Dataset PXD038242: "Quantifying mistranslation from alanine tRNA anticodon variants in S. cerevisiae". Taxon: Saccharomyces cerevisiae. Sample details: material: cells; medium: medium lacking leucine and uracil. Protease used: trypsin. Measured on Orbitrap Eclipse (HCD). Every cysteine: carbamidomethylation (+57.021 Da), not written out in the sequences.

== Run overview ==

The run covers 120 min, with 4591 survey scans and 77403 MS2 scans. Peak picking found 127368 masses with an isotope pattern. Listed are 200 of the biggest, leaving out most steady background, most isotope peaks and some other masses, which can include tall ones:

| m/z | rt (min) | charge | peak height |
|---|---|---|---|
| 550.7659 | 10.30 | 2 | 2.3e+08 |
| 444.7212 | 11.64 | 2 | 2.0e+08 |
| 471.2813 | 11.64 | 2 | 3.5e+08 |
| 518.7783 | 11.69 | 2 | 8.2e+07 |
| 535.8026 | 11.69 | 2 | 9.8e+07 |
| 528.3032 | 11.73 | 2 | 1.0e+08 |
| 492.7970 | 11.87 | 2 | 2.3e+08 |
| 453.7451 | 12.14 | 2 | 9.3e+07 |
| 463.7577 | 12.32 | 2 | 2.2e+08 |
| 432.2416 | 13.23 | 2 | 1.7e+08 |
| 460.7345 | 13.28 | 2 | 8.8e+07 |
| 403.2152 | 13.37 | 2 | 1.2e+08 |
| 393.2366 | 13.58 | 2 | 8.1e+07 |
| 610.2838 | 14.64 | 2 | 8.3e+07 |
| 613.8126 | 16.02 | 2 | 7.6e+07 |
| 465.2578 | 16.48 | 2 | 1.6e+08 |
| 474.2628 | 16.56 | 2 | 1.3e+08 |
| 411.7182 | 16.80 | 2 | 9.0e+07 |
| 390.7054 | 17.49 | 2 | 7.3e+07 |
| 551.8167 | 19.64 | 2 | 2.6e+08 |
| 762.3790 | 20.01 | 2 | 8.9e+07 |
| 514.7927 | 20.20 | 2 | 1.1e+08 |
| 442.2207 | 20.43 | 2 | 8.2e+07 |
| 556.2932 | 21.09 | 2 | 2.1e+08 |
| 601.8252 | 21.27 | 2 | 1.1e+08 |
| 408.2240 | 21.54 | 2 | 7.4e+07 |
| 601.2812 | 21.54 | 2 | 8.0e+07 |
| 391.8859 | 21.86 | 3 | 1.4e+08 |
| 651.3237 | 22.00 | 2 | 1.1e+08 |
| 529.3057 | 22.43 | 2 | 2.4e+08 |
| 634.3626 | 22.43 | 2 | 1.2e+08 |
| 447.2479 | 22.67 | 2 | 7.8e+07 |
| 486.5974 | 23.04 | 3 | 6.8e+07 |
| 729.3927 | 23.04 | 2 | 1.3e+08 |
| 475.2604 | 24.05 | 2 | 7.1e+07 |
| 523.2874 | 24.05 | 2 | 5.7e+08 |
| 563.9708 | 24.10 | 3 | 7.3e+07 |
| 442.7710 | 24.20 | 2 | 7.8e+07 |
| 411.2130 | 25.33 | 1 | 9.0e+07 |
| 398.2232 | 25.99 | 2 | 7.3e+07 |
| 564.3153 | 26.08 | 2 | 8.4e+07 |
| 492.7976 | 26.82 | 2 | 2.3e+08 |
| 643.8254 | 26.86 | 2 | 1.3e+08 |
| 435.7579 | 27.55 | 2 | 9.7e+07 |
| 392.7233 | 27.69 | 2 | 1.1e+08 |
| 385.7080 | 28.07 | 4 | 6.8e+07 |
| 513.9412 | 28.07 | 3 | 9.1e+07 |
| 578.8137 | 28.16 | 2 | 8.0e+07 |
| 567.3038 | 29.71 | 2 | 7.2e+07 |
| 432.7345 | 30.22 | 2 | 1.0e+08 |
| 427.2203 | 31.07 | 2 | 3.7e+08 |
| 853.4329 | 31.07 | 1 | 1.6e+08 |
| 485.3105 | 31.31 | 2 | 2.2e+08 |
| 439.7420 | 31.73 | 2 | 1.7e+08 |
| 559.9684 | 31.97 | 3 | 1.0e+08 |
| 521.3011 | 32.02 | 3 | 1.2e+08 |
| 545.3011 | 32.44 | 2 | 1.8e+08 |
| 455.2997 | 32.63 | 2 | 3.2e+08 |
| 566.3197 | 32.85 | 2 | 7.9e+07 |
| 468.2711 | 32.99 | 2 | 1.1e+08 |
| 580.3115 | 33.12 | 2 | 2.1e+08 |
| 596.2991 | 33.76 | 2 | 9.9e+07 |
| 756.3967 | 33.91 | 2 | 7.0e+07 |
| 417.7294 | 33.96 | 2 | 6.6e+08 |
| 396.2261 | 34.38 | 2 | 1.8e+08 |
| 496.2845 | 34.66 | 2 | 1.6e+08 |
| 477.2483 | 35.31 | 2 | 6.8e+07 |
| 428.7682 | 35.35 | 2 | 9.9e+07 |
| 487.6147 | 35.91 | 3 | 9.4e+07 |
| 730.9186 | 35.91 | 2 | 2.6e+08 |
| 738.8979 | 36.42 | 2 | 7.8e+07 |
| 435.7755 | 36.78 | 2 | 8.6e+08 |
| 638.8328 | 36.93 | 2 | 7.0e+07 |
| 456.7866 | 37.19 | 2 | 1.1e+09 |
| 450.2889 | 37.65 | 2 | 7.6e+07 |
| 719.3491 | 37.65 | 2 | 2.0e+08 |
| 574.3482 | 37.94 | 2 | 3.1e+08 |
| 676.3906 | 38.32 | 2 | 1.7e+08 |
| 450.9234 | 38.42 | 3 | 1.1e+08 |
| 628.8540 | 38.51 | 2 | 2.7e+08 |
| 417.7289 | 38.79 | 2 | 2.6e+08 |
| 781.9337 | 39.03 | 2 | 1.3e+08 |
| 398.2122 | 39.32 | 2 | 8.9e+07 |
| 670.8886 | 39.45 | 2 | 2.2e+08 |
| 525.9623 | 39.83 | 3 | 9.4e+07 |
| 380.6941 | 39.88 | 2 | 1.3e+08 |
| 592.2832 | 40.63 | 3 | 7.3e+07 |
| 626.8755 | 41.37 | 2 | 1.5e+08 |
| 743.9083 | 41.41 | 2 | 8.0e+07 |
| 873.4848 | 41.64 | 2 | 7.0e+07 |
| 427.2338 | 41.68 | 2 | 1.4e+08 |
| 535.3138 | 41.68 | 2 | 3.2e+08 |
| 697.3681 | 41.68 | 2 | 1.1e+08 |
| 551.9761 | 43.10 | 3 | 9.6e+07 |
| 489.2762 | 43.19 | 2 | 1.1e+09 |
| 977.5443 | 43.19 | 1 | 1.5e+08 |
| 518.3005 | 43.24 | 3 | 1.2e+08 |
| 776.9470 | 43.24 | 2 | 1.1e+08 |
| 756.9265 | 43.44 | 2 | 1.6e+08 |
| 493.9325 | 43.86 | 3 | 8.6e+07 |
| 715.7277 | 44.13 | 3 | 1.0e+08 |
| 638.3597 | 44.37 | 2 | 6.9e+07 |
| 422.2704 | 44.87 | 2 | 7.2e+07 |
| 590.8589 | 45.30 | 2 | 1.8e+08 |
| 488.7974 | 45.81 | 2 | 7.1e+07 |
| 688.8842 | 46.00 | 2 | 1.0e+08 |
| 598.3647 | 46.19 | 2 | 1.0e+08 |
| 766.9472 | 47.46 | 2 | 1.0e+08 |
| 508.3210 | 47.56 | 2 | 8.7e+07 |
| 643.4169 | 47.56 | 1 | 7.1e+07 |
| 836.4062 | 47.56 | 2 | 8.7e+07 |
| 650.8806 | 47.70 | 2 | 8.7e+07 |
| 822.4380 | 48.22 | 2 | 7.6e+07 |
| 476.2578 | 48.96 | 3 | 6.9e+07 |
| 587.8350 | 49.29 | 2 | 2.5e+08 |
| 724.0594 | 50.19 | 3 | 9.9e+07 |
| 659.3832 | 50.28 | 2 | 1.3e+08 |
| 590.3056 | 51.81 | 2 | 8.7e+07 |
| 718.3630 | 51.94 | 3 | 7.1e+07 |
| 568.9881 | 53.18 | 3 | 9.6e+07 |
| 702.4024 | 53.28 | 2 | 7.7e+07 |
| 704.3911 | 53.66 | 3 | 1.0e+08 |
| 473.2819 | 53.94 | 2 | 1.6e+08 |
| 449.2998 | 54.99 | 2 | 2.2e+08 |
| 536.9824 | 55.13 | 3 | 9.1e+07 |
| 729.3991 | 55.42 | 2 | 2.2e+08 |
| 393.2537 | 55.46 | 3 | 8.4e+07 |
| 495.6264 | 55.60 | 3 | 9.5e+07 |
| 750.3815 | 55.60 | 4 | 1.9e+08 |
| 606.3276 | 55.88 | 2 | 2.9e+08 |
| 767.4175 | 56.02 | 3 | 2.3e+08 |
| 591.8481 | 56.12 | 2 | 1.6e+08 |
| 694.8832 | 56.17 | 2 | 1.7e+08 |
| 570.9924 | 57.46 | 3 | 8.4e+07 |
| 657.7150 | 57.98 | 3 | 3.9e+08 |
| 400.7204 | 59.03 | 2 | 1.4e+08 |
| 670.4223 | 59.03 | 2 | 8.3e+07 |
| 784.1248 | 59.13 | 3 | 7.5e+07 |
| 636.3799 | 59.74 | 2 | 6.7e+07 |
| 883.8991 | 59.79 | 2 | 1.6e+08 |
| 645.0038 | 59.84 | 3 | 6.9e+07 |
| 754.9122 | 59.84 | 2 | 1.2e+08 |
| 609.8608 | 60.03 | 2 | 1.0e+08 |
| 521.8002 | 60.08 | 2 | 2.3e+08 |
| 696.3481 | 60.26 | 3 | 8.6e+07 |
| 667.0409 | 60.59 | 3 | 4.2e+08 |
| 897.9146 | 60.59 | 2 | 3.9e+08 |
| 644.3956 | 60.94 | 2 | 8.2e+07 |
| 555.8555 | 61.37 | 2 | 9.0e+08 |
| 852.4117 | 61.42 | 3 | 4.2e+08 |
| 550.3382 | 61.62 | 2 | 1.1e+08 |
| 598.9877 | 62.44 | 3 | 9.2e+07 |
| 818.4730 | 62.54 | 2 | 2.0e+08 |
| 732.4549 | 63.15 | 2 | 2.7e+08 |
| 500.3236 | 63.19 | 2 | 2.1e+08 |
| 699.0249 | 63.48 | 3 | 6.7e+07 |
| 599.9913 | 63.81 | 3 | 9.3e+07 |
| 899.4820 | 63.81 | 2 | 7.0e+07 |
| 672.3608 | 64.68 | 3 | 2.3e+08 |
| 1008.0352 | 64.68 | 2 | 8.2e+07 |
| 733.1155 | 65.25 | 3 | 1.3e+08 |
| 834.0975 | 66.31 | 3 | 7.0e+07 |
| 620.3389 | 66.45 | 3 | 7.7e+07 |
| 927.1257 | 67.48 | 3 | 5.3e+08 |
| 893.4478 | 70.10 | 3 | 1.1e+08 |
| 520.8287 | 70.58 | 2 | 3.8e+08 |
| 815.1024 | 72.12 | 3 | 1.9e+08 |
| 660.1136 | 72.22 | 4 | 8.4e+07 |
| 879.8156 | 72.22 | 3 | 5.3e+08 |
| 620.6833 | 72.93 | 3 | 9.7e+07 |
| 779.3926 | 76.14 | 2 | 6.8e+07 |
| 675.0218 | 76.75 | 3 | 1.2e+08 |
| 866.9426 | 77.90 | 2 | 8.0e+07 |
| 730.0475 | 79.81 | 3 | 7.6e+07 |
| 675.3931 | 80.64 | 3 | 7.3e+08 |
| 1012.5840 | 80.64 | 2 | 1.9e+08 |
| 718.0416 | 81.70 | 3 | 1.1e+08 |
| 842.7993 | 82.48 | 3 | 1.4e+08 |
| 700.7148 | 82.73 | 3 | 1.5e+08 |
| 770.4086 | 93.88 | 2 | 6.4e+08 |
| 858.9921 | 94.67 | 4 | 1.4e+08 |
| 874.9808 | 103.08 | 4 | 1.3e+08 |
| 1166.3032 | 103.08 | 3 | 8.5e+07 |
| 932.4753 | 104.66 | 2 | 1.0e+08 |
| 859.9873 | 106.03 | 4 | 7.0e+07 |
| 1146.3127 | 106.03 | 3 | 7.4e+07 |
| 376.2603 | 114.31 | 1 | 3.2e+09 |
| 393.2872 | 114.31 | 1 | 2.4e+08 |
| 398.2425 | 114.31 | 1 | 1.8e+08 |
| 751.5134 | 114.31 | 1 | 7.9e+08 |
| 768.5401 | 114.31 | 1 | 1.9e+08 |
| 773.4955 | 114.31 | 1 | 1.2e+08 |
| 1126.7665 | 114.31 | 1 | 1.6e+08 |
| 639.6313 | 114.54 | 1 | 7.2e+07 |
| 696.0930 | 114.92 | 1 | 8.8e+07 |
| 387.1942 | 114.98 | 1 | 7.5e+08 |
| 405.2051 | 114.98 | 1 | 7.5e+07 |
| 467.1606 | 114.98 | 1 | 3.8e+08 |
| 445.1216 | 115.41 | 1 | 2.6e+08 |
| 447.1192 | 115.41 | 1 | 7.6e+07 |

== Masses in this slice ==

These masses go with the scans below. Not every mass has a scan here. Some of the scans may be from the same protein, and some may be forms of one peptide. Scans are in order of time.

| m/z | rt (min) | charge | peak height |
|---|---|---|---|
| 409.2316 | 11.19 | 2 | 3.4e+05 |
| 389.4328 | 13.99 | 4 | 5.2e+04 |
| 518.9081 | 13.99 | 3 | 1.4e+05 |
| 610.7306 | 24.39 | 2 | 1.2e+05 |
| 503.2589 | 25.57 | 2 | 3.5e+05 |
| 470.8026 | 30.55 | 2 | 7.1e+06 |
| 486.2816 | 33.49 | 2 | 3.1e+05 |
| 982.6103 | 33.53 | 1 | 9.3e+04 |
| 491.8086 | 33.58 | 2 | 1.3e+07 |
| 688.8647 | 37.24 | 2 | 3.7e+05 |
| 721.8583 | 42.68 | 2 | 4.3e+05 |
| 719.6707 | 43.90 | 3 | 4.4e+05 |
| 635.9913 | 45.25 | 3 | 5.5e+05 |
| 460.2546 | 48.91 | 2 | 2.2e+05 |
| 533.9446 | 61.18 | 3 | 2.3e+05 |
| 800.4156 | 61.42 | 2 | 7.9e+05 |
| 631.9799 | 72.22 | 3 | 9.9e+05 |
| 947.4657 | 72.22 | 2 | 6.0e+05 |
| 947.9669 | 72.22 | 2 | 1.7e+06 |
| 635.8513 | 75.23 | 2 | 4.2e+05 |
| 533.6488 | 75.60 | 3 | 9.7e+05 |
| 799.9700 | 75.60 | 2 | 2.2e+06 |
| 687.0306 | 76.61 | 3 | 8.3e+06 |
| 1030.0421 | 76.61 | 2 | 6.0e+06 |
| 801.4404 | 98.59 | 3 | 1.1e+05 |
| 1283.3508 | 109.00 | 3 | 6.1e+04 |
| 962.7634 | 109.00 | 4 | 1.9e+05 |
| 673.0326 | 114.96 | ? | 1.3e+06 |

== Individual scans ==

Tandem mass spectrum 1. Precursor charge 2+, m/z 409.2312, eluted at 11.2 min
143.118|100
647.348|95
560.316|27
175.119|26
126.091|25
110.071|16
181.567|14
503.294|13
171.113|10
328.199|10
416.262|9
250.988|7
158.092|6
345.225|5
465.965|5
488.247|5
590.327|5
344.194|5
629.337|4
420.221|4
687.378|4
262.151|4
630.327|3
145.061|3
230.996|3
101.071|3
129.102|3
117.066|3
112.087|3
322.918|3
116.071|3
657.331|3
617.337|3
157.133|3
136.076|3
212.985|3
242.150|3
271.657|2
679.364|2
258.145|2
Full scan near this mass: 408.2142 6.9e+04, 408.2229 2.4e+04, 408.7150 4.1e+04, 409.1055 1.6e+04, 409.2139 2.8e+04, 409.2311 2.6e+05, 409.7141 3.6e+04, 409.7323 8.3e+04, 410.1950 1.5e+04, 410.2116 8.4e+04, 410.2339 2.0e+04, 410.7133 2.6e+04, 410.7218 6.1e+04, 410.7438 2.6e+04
Sequence: GISGSAK(+42.01)R - secure, 99%
Protein: Phospholipid:diacylglycerol acyltransferase (LRO1, P40345)
Assignments:
- a2, 143.118
- y6, 647.348
- y5, 560.316
- y1, 175.119
- K(ac)-17 immonium, 126.091
- y4, 503.294
- b2, 171.113
- y2-17, 328.199
- y3, 416.262
- y1-17, 158.092
- y2, 345.225
- y6-18, 629.337
- y6-17, 630.327
- SG internal, 145.061
- SG-28 internal, 117.066
- R-17 immonium, 112.087
- AK(+42.01) internal, 242.150
- y5-18(2+), 271.657
- b3, 258.145

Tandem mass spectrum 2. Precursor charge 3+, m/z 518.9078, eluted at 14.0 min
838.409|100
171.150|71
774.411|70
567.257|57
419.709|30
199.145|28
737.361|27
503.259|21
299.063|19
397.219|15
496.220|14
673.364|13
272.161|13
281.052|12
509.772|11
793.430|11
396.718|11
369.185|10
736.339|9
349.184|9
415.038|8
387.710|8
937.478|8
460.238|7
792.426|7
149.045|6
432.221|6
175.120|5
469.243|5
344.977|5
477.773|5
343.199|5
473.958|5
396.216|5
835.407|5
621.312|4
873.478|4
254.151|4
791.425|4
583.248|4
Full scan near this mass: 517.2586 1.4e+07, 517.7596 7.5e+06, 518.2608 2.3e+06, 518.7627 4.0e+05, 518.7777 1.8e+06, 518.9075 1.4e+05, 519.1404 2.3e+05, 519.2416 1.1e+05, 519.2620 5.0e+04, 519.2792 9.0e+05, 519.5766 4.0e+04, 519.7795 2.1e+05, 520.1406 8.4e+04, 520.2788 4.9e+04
Sequence: HAESTGHVDFGQNR - probable, 90%
Protein: Ubiquitin thioesterase OTU1 (OTU1, P43558)
Assignments:
- y6, 736.339
- y1, 175.120
- y7, 835.407
- y5, 621.312
- b6, 583.248

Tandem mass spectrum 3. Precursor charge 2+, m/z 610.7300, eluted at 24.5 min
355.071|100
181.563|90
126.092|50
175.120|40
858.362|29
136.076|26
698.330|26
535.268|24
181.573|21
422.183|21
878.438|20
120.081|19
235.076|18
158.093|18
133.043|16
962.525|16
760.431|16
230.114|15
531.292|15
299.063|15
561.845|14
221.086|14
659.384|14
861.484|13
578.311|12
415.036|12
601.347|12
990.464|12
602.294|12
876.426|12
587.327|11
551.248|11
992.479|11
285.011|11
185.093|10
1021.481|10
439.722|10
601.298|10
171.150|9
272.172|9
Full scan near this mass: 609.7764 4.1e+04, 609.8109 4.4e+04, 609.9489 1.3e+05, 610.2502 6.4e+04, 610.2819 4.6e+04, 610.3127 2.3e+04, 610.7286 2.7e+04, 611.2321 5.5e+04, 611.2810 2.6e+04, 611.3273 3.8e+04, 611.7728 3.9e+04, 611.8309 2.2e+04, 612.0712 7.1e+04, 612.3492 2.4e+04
Sequence: DSCCYLCSR - probable, 90%
Protein: DNA repair protein RAD50 (RAD50, P12753)
Assignments:
- y1, 175.120
- y6, 858.362
- Y immonium, 136.076
- y5, 698.330
- y4, 535.268
- y3, 422.183
- y1-17, 158.093
- C(cam) immonium, 133.043
Probable second peptide in the scan: TSATTTASINVR (2+), giving y6 659.384, y7 760.431, y8 861.484, y9 962.525

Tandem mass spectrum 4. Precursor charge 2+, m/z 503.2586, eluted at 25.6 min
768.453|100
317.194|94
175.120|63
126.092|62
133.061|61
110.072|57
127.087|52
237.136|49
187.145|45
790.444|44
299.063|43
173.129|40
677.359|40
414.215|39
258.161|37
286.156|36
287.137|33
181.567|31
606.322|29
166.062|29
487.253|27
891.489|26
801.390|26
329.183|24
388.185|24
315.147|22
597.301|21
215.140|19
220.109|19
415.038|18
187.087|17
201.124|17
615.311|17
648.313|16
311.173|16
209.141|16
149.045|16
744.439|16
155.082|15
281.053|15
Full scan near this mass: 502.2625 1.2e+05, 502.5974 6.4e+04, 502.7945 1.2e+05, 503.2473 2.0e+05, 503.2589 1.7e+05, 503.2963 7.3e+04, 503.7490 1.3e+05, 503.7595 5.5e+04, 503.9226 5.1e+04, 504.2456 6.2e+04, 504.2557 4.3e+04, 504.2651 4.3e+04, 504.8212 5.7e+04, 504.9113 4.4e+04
Sequence: NQK(+42.01)K(+42.01)GM(+15.99)SI - uncertain, 40%
Protein: Ethanolamine-phosphate cytidylyltransferase (ECT1, P33412), if the peptide is right
Assignments:
- K(ac)-17 immonium, 126.092
- y2-18, 201.124

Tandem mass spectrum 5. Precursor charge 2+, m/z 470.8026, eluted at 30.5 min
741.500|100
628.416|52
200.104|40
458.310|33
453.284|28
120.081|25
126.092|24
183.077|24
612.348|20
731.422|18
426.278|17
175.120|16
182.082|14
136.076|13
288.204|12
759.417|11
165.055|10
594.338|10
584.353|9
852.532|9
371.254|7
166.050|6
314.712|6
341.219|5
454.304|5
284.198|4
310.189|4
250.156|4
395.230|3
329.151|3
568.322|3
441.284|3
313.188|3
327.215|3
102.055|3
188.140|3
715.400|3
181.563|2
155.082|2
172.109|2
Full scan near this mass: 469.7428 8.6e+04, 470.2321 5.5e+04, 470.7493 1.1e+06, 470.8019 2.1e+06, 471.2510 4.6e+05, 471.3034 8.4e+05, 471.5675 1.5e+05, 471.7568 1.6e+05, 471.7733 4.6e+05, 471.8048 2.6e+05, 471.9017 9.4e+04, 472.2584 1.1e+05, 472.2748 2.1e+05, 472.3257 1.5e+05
Sequence: GPIKSK(+42.01)LR - uncertain, 40%
Protein: ATP synthase subunit beta, mitochondrial (ATP2, P00830), if the peptide is right
Assignments:
- y3, 458.310
- K(ac)-17 immonium, 126.092
- y1, 175.120
- y2, 288.204
- b3-18, 250.156
- y3-17, 441.284
- b2, 155.082

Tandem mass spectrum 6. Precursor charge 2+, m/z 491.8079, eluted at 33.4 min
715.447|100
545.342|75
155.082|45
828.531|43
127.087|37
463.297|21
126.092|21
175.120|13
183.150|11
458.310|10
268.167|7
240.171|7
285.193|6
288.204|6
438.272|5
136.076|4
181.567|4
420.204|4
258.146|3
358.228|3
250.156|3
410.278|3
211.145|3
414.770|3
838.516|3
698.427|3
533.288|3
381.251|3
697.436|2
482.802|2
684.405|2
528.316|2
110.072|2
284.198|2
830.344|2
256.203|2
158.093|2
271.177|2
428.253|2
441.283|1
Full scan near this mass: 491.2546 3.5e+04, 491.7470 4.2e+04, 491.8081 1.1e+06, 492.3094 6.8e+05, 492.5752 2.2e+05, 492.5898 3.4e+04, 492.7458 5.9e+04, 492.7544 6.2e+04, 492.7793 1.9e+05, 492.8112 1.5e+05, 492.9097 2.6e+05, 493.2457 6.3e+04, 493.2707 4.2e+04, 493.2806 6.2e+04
Sequence: GPIK(+42.01)SK(+42.01)LR - probable, 90%
Protein: ATP synthase subunit beta, mitochondrial (ATP2, P00830)
Assignments:
- y5, 715.447
- y4, 545.342
- b2, 155.082
- y6, 828.531
- a2, 127.087
- y7(2+), 463.297
- K(ac)-17 immonium, 126.092
- y1, 175.120
- PI-28 internal, 183.150
- y3, 458.310
- b3, 268.167
- a3, 240.171
- y2, 288.204
- b4, 438.272
- K(+42.01)S internal, 258.146
- y5(2+), 358.228
- b3-18, 250.156
- a4, 410.278
- PI internal, 211.145
- y6(2+), 414.770
- y5-17, 698.427
- PIK(+42.01) internal, 381.251
- y5-18, 697.436
- prec-18(2+), 482.802
- y4-17, 528.316
- IK(+42.01) internal, 284.198
- IK(+42.01)-28 internal, 256.203
- y1-17, 158.093
- y2-17, 271.177
- K(+42.01)SK(+42.01) internal, 428.253
- y3-17, 441.283

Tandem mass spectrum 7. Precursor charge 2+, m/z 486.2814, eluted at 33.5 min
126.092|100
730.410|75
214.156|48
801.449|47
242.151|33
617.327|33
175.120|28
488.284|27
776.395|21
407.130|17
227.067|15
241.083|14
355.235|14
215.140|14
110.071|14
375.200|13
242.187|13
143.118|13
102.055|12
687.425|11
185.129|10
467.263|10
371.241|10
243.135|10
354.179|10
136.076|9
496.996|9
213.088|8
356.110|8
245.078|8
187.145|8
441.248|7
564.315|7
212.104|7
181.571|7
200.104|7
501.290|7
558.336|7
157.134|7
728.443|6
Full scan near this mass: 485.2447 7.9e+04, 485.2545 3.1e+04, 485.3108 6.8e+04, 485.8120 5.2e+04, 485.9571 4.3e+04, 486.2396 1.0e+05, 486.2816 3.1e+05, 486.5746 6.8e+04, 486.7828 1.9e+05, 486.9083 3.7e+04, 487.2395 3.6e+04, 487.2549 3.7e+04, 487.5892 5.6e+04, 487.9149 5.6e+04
Sequence: K(+42.01)ALEIAER - secure, 99%
Protein: DNA repair protein RAD50 (RAD50, P12753)
Assignments:
- K(ac)-17 immonium, 126.092
- y6, 730.410
- a2, 214.156
- y7, 801.449
- b2, 242.151
- y5, 617.327
- y1, 175.120
- y4, 488.284
- b3, 355.235
- LE-28 internal, 215.140
- y3, 375.200
- a1, 143.118
- E immonium, 102.055
- AL internal, 185.129
- LE internal, 243.135
- AL-28 internal, 157.134

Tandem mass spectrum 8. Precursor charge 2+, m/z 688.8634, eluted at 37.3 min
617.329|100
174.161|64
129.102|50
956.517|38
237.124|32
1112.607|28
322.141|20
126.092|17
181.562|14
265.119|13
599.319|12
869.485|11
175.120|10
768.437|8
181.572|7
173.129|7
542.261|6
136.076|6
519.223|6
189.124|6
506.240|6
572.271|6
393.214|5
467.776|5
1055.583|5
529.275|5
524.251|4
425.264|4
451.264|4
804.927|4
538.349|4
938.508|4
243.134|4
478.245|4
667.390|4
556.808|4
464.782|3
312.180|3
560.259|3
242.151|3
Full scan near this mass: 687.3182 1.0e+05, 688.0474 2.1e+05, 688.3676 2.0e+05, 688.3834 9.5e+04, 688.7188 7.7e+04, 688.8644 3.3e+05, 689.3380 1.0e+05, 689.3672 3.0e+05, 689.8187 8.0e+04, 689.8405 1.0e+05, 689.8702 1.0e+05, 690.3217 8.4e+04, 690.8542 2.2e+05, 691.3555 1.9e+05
Sequence: TYGVSTTEIIHR - secure, 99%
Protein: Ethanolamine-phosphate cytidylyltransferase (ECT1, P33412)
Assignments:
- y8, 956.517
- a2, 237.124
- y10, 1112.607
- b3, 322.141
- b2, 265.119
- y7, 869.485
- y1, 175.120
- y6, 768.437
- Y immonium, 136.076
- y9, 1055.583
- y3, 425.264
- y4, 538.349
- y8-18, 938.508
- y5, 667.390
- y10(2+), 556.808
- y2, 312.180

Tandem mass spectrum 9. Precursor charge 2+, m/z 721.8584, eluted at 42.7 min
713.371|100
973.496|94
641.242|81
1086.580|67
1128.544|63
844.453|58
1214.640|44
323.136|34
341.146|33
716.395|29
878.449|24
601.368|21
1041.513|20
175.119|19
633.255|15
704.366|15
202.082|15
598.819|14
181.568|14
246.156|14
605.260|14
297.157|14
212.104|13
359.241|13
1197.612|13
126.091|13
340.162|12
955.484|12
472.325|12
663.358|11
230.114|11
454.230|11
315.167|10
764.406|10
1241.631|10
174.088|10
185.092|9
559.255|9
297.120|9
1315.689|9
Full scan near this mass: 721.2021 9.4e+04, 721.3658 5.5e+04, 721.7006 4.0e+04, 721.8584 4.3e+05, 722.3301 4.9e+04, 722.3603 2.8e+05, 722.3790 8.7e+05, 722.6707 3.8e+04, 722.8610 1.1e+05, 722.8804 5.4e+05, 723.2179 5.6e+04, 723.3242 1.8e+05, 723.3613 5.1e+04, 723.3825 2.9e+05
Sequence: NSISYNTFQNVR - secure, 99%
Protein: Ubiquitin-conjugating enzyme E2 6 (UBC6, P33296)
Assignments:
- y9, 1128.544
- y7, 878.449
- y8, 1041.513
- y1, 175.119
- b2, 202.082
- b3-18, 297.157
- y5, 663.358
- b3, 315.167
- y6, 764.406
- y10, 1241.631
- a2, 174.088

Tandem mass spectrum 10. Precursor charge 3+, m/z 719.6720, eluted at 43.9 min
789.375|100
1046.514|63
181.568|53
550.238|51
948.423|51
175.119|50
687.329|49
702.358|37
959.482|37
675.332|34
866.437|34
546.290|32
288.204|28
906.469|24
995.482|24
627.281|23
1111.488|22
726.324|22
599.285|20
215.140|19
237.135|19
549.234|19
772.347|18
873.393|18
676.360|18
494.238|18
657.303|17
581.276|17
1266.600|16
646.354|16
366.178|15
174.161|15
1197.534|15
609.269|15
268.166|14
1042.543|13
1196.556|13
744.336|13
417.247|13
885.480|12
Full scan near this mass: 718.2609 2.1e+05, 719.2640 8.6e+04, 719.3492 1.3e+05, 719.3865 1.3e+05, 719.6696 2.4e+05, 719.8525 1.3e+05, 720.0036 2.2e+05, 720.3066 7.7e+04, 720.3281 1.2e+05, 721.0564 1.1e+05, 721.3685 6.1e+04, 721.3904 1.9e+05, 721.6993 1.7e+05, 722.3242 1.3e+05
Sequence: VHEQYSFGYSK(+42.01)NEEELR - secure, 99%
Protein: Phospholipid:diacylglycerol acyltransferase (LRO1, P40345)
Assignments:
- y6, 789.375
- y8, 1046.514
- b8, 948.423
- y1, 175.119
- y7, 959.482
- y5, 675.332
- y4, 546.290
- y2, 288.204
- b9, 1111.488
- b6-18, 726.324
- b2, 237.135
- y6-17, 772.347
- b7-18, 873.393
- b4, 494.238
- b5, 657.303
- y10, 1266.600
- b3, 366.178
- b6, 744.336
- y3, 417.247

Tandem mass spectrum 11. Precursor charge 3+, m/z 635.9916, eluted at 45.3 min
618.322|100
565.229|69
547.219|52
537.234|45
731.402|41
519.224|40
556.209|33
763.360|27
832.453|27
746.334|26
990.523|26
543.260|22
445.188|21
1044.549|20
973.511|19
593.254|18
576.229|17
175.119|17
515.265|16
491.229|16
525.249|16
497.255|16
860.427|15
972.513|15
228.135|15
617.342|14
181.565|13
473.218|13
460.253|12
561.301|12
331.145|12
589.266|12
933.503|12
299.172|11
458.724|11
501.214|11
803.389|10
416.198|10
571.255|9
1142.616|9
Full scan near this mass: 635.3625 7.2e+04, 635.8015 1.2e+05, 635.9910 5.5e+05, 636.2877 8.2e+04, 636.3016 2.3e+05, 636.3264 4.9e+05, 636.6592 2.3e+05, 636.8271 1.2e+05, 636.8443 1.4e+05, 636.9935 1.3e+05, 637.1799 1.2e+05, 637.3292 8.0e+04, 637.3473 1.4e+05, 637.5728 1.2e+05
Sequence: none found

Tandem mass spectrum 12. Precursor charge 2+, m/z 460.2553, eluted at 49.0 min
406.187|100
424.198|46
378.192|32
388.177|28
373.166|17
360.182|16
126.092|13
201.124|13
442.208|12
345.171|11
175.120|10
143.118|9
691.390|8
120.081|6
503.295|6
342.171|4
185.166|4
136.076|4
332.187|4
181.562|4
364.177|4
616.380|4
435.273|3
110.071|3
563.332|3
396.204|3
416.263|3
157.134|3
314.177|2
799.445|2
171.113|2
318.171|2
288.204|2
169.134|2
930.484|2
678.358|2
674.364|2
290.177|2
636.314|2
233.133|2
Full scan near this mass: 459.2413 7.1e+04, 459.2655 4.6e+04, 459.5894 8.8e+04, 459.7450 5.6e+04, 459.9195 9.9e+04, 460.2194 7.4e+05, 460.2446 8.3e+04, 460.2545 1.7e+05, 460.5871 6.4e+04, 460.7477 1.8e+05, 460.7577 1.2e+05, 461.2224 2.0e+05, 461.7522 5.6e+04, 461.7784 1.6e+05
Sequence: DIQQFIR - probable, 90%
Protein: Dynein heavy chain, cytoplasmic (DYN1, P36022)
Assignments:
- a2, 201.124
- y1, 175.120
- y5, 691.390
- F immonium, 120.081
- y3, 435.273
- y4, 563.332
- y2, 288.204
- y5-17, 674.364

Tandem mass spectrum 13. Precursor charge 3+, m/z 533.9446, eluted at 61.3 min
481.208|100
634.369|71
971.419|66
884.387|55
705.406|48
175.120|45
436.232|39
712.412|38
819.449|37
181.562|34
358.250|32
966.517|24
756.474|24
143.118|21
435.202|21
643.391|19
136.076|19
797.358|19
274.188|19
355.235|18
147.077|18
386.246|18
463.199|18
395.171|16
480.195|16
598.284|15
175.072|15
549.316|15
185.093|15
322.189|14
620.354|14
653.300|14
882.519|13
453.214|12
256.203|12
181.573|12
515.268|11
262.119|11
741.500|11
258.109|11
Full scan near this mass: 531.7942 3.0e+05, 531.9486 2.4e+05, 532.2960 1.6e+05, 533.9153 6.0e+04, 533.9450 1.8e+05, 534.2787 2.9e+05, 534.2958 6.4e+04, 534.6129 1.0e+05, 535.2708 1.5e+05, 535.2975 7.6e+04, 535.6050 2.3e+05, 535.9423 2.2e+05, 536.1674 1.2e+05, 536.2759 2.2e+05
Sequence: SSTSTK(+42.01)FNAVVNFR - secure, 99%
Protein: Membrane protein PTM1 (PTM1, P32857)
Assignments:
- y5, 634.369
- y6, 705.406
- y1, 175.120
- y3, 436.232
- y7, 819.449
- y8, 966.517
- K(ac) immonium, 143.118
- a2, 147.077
- b2, 175.072
- y2, 322.189
- b3-18, 258.109

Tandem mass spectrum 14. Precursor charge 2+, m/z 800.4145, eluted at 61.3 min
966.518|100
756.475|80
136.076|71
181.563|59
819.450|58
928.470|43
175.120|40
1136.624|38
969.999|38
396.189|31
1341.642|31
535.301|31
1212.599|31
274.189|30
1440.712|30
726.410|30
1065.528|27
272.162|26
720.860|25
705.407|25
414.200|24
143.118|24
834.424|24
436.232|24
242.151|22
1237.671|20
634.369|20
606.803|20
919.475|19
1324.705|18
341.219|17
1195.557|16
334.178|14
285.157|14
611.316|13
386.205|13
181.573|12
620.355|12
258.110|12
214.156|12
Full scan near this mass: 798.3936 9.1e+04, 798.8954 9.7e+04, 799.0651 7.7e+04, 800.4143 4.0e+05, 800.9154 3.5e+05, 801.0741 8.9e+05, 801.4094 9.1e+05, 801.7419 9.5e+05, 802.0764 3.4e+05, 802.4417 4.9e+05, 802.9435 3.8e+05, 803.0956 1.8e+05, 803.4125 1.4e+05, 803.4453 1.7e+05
Same neutral mass as scan 13, at another charge and at about the same time. The peaks in common include scan 13's y1, y3, y5, y6, y7 and y8.
Sequence: SSTSTK(+42.01)FNAVVNFR - secure, 99%
Protein: Membrane protein PTM1 (PTM1, P32857)
Assignments:
- y8, 966.518
- y7, 819.450
- y1, 175.120
- y9, 1136.624
- y4, 535.301
- b10, 1065.528
- y6, 705.407
- K(ac) immonium, 143.118
- y3, 436.232
- y10, 1237.671
- y5, 634.369
- y11, 1324.705
- NAV internal, 285.157
- b3-18, 258.110

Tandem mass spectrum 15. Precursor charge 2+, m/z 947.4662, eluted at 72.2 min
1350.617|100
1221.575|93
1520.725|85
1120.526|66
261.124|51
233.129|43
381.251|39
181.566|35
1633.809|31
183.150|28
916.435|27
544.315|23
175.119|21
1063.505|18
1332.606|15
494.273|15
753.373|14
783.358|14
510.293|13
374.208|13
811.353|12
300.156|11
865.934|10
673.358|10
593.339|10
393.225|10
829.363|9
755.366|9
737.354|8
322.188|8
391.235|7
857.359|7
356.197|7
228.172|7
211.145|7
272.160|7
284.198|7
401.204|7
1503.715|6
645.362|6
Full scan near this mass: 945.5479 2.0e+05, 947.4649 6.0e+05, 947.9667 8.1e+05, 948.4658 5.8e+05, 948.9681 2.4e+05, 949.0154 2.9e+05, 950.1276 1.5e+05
Sequence: YPIK(+42.01)ETGFYCVTAFR - secure, 99%
Protein: Membrane protein PTM1 (PTM1, P32857)
Assignments:
- y11, 1350.617
- y10, 1221.575
- y12, 1520.725
- y9, 1120.526
- b2, 261.124
- a2, 233.129
- PIK(+42.01) internal, 381.251
- y13, 1633.809
- PI-28 internal, 183.150
- y7, 916.435
- b4, 544.315
- y1, 175.119
- y8, 1063.505
- y11-18, 1332.606
- y4, 494.273
- y6, 753.373
- PIK(+42.01)E internal, 510.293
- b3, 374.208
- K(+42.01)E internal, 300.156
- y14(2+), 865.934
- b5, 673.358
- y5, 593.339
- y3, 393.225
- y2, 322.188
- b3-18, 356.197
- PI internal, 211.145
- VTA internal, 272.160
- IK(+42.01) internal, 284.198
- K(+42.01)ET internal, 401.204
- a5, 645.362

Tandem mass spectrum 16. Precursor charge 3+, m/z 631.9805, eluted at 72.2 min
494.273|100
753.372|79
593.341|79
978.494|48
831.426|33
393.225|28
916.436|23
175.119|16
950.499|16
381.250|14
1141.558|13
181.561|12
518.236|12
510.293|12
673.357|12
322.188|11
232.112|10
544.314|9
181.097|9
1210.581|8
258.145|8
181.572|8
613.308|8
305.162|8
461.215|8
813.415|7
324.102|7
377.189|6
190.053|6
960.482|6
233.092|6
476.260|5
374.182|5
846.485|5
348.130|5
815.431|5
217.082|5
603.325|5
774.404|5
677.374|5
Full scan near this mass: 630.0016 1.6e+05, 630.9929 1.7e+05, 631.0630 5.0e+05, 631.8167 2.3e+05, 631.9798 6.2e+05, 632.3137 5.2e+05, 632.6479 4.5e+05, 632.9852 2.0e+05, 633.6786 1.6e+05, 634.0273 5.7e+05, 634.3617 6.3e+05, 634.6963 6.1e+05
Same neutral mass as scan 15, at another charge and at about the same time. A modification may sit on another residue here, which would move the fragments between the two sites. Recurring here: that scan's b5, y1, y2, y3, y4, y5, y6 and y7.
Sequence: (+42.01)-YPIKETGFYCVTAFR - favoured, 70% / YPIK(+42.01)ETGFYCVTAFR - outside chance, 30%
The doubt is over which residue is modified.
Protein: Membrane protein PTM1 (PTM1, P32857)
Assignments (best match):
- y4, 494.273
- y6, 753.372
- y5, 593.341
- b8, 978.494
- b7, 831.426
- y3, 393.225
- y7, 916.436
- y1, 175.119
- a8, 950.499
- b9, 1141.558
- b5, 673.357
- y2, 322.188
- b4, 544.314
- KE internal, 258.145
- y2-17, 305.162
- b7-18, 813.415
- YC internal, 324.102
- y6(2+), 377.189
- b8-18, 960.482
- y4-18, 476.260
- b6, 774.404

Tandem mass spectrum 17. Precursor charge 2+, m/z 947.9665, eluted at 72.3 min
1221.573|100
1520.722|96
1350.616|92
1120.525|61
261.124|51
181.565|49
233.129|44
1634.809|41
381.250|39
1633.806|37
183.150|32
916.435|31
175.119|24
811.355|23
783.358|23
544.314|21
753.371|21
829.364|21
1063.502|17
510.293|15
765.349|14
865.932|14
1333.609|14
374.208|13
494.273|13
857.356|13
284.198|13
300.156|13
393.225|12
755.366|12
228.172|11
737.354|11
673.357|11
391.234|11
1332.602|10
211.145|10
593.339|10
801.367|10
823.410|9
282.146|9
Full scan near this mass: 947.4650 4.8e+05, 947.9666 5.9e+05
Sequence: YPIK(+42.01)ETGFYCVTAFR via the M+1 peak - secure, 99%
Protein: Membrane protein PTM1 (PTM1, P32857)
Assignments:
- y10, 1221.573
- y12, 1520.722
- y11, 1350.616
- y9, 1120.525
- b2, 261.124
- a2, 233.129
- y13 13C, 1634.809
- PIK(+42.01) internal, 381.250
- y13, 1633.806
- PI-28 internal, 183.150
- y7, 916.435
- y1, 175.119
- b4, 544.314
- y6, 753.371
- y8, 1063.502
- PIK(+42.01)E internal, 510.293
- y14(2+), 865.932
- y11-18 13C, 1333.609
- b3, 374.208
- y4, 494.273
- IK(+42.01) internal, 284.198
- K(+42.01)E internal, 300.156
- y3, 393.225
- b5, 673.357
- y11-18, 1332.602
- PI internal, 211.145
- y5, 593.339
- K(+42.01)E-18 internal, 282.146

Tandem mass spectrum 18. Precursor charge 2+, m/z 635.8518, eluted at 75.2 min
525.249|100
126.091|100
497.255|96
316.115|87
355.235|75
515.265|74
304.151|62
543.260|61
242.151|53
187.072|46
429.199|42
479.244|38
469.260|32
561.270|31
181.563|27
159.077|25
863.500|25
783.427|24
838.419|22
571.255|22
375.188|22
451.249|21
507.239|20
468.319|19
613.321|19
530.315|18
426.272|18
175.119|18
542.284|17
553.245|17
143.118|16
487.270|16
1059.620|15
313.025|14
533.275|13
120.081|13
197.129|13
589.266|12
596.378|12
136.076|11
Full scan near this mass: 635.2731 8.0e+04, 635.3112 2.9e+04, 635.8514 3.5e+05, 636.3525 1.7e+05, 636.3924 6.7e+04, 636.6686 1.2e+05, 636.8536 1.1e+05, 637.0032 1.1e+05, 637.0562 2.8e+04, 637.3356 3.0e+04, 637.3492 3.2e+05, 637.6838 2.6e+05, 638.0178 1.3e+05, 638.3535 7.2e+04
Sequence: DAEILAK(+42.01)IAK(+42.01)D - probable, 90%
Protein: 10 kDa heat shock protein, mitochondrial (HSP10, P38910)
Assignments:
- K(ac)-17 immonium, 126.091
- b3, 316.115
- LAK(+42.01) internal, 355.235
- y2, 304.151
- b2, 187.072
- b4, 429.199
- a2, 159.077
- b7, 783.427
- y3, 375.188
- ILAK(+42.01) internal, 468.319
- b6, 613.321
- AK(+42.01)IA internal, 426.272
- b5, 542.284
- K(ac) immonium, 143.118

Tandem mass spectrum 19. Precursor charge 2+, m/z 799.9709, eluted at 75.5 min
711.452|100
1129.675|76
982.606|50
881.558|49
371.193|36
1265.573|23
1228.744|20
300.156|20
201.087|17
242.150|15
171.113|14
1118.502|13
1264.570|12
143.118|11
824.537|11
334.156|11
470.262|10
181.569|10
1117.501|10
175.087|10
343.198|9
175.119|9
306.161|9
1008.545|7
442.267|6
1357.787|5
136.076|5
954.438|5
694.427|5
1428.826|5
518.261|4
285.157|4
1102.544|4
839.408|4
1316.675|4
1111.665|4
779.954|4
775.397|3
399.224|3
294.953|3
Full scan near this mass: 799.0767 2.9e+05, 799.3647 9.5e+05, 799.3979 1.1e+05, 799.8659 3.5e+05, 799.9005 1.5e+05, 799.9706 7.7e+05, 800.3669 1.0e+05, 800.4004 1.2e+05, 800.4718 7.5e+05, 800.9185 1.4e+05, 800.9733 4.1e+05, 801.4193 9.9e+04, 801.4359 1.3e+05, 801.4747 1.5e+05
Sequence: AVAEVFTGIPGK(+42.01)LVR - secure, 99%
Protein: ATP synthase subunit beta, mitochondrial (ATP2, P00830)
Assignments:
- y6, 711.452
- y10, 1129.675
- y9, 982.606
- y8, 881.558
- b4, 371.193
- y11, 1228.744
- VAE internal, 300.156
- AE internal, 201.087
- b3, 242.150
- b2, 171.113
- a2, 143.118
- y7, 824.537
- b5, 470.262
- a4, 343.198
- y1, 175.119
- a5, 442.267
- y12, 1357.787
- y6-17, 694.427
- y13, 1428.826
- y10-18, 1111.665
- b8, 775.397
- VAEV internal, 399.224

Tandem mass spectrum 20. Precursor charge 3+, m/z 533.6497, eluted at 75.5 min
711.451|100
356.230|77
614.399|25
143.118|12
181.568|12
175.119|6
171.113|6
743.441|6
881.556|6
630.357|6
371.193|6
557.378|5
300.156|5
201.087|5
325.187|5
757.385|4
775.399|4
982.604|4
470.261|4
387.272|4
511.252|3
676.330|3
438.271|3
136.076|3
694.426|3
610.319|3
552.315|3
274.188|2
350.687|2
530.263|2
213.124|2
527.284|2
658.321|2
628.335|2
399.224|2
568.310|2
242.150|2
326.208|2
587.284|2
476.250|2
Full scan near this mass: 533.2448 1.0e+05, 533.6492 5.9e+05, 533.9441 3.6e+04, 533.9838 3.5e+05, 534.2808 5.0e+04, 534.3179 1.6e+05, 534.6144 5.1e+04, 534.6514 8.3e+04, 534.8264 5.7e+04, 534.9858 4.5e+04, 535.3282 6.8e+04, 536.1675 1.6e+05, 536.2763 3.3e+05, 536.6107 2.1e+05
Same neutral mass as scan 19, in a different charge state and at about the same time. Shared peaks include that scan's b3, b4, b5, b8, y1, y6, y8 and y9.
Sequence: AVAEVFTGIPGK(+42.01)LVR - secure, 99%
Protein: ATP synthase subunit beta, mitochondrial (ATP2, P00830)
Assignments:
- y6, 711.451
- y6(2+), 356.230
- y5, 614.399
- a2, 143.118
- y1, 175.119
- b2, 171.113
- y8, 881.556
- b4, 371.193
- y4, 557.378
- VAE internal, 300.156
- AE internal, 201.087
- PGK(+42.01) internal, 325.187
- b8-18, 757.385
- b8, 775.399
- y9, 982.604
- b5, 470.261
- y3, 387.272
- IPGK(+42.01) internal, 438.271
- y6-17, 694.426
- y2, 274.188
- VAEV internal, 399.224
- b3, 242.150

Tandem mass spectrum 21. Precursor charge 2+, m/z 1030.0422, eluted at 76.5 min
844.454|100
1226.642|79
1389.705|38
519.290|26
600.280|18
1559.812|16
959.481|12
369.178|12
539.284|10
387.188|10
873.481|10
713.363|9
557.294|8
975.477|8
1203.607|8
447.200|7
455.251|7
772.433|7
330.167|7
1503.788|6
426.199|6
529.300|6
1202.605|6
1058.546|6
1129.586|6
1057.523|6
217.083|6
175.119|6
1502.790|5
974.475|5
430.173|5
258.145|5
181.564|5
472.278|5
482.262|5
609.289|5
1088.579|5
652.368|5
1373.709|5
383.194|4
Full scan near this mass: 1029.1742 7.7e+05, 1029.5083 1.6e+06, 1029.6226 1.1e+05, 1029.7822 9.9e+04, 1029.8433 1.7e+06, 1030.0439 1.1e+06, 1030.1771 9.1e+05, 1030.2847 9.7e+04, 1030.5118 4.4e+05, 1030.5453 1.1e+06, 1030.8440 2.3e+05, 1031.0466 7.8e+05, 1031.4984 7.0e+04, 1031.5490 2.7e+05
Sequence: GISELGIYPAVDPLDSK(+42.01)SR - secure, 99%
Protein: ATP synthase subunit beta, mitochondrial (ATP2, P00830)
Assignments:
- y7, 844.454
- y11, 1226.642
- y12, 1389.705
- y4, 519.290
- y14, 1559.812
- y8, 959.481
- b4-18, 369.178
- b6-18, 539.284
- b4, 387.188
- b6, 557.294
- ISE internal, 330.167
- y13 13C, 1503.788
- a6, 529.300
- y9, 1058.546
- y10, 1129.586
- SE internal, 217.083
- y1, 175.119
- y13, 1502.790
- b3, 258.145
- b5-18, 482.262
- b7-18, 652.368
- PAVD internal, 383.194

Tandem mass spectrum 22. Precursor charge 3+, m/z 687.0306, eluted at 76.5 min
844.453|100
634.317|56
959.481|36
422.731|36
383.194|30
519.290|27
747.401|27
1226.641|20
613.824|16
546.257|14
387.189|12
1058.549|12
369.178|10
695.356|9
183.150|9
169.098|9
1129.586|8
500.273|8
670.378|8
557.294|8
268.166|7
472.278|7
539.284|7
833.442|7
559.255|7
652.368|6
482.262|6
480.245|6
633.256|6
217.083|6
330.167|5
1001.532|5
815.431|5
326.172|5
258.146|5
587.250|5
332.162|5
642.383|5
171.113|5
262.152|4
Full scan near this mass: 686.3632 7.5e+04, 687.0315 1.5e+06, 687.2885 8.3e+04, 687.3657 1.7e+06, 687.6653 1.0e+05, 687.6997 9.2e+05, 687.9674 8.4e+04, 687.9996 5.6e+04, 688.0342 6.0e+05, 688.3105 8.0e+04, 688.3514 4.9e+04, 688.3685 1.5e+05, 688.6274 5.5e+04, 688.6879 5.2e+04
Same neutral mass as scan 21, in a different charge state and at about the same time. The peaks in common include that scan's b4, b6, y4, y7, y8, y9, y10 and y11.
Sequence: GISELGIYPAVDPLDSK(+42.01)SR - secure, 99%
Protein: ATP synthase subunit beta, mitochondrial (ATP2, P00830)
Assignments:
- y7, 844.453
- y5, 634.317
- y8, 959.481
- y7(2+), 422.731
- PAVD internal, 383.194
- y4, 519.290
- y6, 747.401
- y11, 1226.641
- y11(2+), 613.824
- b4, 387.189
- y9, 1058.549
- b4-18, 369.178
- y12(2+), 695.356
- PA internal, 169.098
- y10, 1129.586
- b5, 500.273
- b7, 670.378
- b6, 557.294
- PAV internal, 268.166
- a5, 472.278
- b6-18, 539.284
- b8, 833.442
- b7-18, 652.368
- b5-18, 482.262
- y8(2+), 480.245
- SE internal, 217.083
- ISE internal, 330.167
- b10, 1001.532
- b8-18, 815.431
- DPL internal, 326.172
- b3, 258.146
- YPA internal, 332.162
- a7, 642.383
- b2, 171.113
- y2, 262.152

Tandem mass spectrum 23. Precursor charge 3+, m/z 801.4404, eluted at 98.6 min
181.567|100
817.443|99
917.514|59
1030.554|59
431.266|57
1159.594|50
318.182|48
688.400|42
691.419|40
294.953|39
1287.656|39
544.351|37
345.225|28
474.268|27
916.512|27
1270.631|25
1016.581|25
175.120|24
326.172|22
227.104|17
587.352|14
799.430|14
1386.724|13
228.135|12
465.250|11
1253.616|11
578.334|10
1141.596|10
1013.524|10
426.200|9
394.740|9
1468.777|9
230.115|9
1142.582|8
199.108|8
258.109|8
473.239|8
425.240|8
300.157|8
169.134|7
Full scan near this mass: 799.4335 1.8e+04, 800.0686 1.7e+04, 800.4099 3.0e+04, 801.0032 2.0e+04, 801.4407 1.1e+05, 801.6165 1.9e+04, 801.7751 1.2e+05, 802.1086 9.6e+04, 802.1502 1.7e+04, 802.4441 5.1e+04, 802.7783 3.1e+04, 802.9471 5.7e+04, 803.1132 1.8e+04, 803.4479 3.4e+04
Sequence: FK(+42.01)LIFPEVVQENVETLEK(+42.01)R - probable, 85%
Protein: Ubiquitin-conjugating enzyme E2 6 (UBC6, P33296)
Assignments:
- y6, 817.443
- b7, 917.514
- y8, 1030.554
- b3, 431.266
- y9, 1159.594
- b2, 318.182
- y5, 688.400
- b5, 691.419
- y10, 1287.656
- b4, 544.351
- y2, 345.225
- y3, 474.268
- y7, 916.512
- y10-17, 1270.631
- b8, 1016.581
- y1, 175.120
- PEV internal, 326.172
- PE internal, 227.104
- y4, 587.352
- y6-18, 799.430
- y11, 1386.724
- VQ internal, 228.135
- y9-18, 1141.596
- y8-17, 1013.524
- b6(2+), 394.740
- b12-18, 1468.777
- QE-28 internal, 230.115
- PE-28 internal, 199.108
- QE internal, 258.109
- FPEV internal, 473.239
- PEVV internal, 425.240
- EK(+42.01) internal, 300.157

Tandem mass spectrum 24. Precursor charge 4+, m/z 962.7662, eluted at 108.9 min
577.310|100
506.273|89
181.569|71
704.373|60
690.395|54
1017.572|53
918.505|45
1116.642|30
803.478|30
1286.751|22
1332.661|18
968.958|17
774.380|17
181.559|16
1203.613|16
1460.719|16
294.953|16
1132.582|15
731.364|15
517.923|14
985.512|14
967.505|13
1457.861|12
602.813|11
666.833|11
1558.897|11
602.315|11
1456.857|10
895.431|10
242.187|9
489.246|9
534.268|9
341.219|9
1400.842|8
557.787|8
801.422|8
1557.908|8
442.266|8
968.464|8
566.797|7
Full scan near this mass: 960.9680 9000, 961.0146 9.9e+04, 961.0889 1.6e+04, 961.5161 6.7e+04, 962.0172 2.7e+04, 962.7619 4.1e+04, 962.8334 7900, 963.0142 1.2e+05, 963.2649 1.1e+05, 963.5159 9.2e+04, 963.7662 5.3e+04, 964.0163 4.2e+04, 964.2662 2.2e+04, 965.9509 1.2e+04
Sequence: K(+42.01)PIHADPPSFAEQSTSAEILETGIK(+42.01)VVDLLAPYAR - favoured, 75%
Protein: ATP synthase subunit beta, mitochondrial (ATP2, P00830), if the peptide is right
Assignments:
- y5, 577.310
- y4, 506.273
- b6, 704.373
- y6, 690.395
- y9, 1017.572
- y8, 918.505
- y10, 1116.642
- y7, 803.478
- y11, 1286.751
- b12, 1332.661
- b18(2+) 13C, 968.958
- b14(2+), 774.380
- b11, 1203.613
- b13, 1460.719
- b10, 1132.582
- b9, 985.512
- b9-18, 967.505
- y13 13C, 1457.861
- b11(2+) 13C, 602.813
- b12(2+), 666.833
- b11(2+), 602.315
- y13, 1456.857
- b17-17(2+), 895.431
- y4-17, 489.246
- PIHAD internal, 534.268
- GIK(+42.01) internal, 341.219
- b10-18(2+), 557.787
- b7, 801.422
- y14, 1557.908
- TGIK(+42.01) internal, 442.266
- b18(2+), 968.464
- b10(2+), 566.797

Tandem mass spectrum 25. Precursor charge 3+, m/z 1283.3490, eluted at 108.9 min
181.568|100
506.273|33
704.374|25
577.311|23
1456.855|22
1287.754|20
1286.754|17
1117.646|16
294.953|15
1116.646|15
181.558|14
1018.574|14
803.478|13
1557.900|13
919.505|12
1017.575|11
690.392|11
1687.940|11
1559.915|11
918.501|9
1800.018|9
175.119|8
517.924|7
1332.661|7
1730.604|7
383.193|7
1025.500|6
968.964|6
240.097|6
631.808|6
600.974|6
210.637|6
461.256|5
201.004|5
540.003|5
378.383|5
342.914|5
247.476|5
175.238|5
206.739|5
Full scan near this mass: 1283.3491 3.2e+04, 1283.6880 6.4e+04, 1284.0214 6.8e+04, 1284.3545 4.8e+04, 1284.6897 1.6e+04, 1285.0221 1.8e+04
Sequence: K(+42.01)PIHADPPSFAEQSTSAEILETGIK(+42.01)VVDLLAPYAR - uncertain, 40%
Protein: ATP synthase subunit beta, mitochondrial (ATP2, P00830), if the peptide is right
Assignments:
- y4, 506.273
- b6, 704.374
- y5, 577.311
- y13, 1456.855
- y11 13C, 1287.754
- y11, 1286.754
- y10 13C, 1117.646
- y10, 1116.646
- y9 13C, 1018.574
- y7, 803.478
- y14, 1557.900
- y9, 1017.575
- y6, 690.392
- y8, 918.501
- y16, 1800.018
- y1, 175.119
- b12, 1332.661

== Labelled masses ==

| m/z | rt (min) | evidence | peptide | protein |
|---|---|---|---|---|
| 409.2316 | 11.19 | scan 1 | GISGSAK(+42.01)R | LRO1 |
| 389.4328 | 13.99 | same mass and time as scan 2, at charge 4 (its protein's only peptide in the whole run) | HAESTGHVDFGQNR | OTU1 (rests on one peptide) |
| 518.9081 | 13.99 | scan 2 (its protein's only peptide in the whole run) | HAESTGHVDFGQNR | OTU1 (rests on one peptide) |
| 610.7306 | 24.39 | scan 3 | DSCCYLCSR | RAD50 |
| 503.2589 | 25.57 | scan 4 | NQK(+42.01)K(+42.01)GM(+15.99)SI (only a guess) | ECT1, if the peptide is right |
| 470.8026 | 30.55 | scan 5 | GPIKSK(+42.01)LR (only a guess) | ATP2, if the peptide is right |
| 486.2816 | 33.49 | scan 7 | K(+42.01)ALEIAER | RAD50 |
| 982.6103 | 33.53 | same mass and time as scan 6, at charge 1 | GPIK(+42.01)SK(+42.01)LR | ATP2 |
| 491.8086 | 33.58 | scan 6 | GPIK(+42.01)SK(+42.01)LR | ATP2 |
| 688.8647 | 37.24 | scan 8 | TYGVSTTEIIHR | ECT1 |
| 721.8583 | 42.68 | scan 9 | NSISYNTFQNVR | UBC6 |
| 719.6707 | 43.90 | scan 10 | VHEQYSFGYSK(+42.01)NEEELR | LRO1 |
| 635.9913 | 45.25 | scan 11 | no label | - |
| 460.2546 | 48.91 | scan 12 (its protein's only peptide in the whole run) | DIQQFIR | DYN1 (rests on one peptide) |
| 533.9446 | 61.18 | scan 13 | SSTSTK(+42.01)FNAVVNFR | PTM1 |
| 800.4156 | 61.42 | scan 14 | SSTSTK(+42.01)FNAVVNFR | PTM1 |
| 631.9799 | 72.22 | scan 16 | (+42.01)-YPIKETGFYCVTAFR (site uncertain) | PTM1 |
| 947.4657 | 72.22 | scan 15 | YPIK(+42.01)ETGFYCVTAFR | PTM1 |
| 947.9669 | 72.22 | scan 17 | YPIK(+42.01)ETGFYCVTAFR via the M+1 peak | PTM1 |
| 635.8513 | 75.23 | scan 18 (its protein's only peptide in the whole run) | DAEILAK(+42.01)IAK(+42.01)D | HSP10 (rests on one peptide) |
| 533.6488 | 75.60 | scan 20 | AVAEVFTGIPGK(+42.01)LVR | ATP2 |
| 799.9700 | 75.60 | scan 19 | AVAEVFTGIPGK(+42.01)LVR | ATP2 |
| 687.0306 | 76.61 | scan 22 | GISELGIYPAVDPLDSK(+42.01)SR | ATP2 |
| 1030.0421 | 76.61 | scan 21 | GISELGIYPAVDPLDSK(+42.01)SR | ATP2 |
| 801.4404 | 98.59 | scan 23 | FK(+42.01)LIFPEVVQENVETLEK(+42.01)R | UBC6 |
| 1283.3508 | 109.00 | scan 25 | K(+42.01)PIHADPPSFAEQSTSAEILETGIK(+42.01)VVDLLAPYAR (only a guess) | ATP2, if the peptide is right |
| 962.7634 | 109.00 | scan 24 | K(+42.01)PIHADPPSFAEQSTSAEILETGIK(+42.01)VVDLLAPYAR (uncertain) | ATP2, if the peptide is right |
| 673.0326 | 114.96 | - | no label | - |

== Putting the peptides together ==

- Scans 1 and 10: 2 peptides of Phospholipid:diacylglycerol acyltransferase (LRO1, P40345). These scans cover residues 48-55 and 483-499 of its 661 residues.
- Scans 3 and 7: 2 peptides of DNA repair protein RAD50 (RAD50, P12753). These scans cover residues 676-692 of its 1312 residues.
- Scans 6, 19, 20, 21 and 22: 3 peptides of ATP synthase subunit beta, mitochondrial (ATP2, P00830). These scans cover residues 140-147, 371-389 and 452-466 of its 511 residues. Scans 5, 24 and 25 may belong here too.
- Scans 9 and 23: 2 peptides of Ubiquitin-conjugating enzyme E2 6 (UBC6, P33296). These scans cover residues 138-168 of its 250 residues.
- Scans 13, 14, 15, 16 and 17: 2 peptides of Membrane protein PTM1 (PTM1, P32857). These scans cover residues 154-182 of its 523 residues.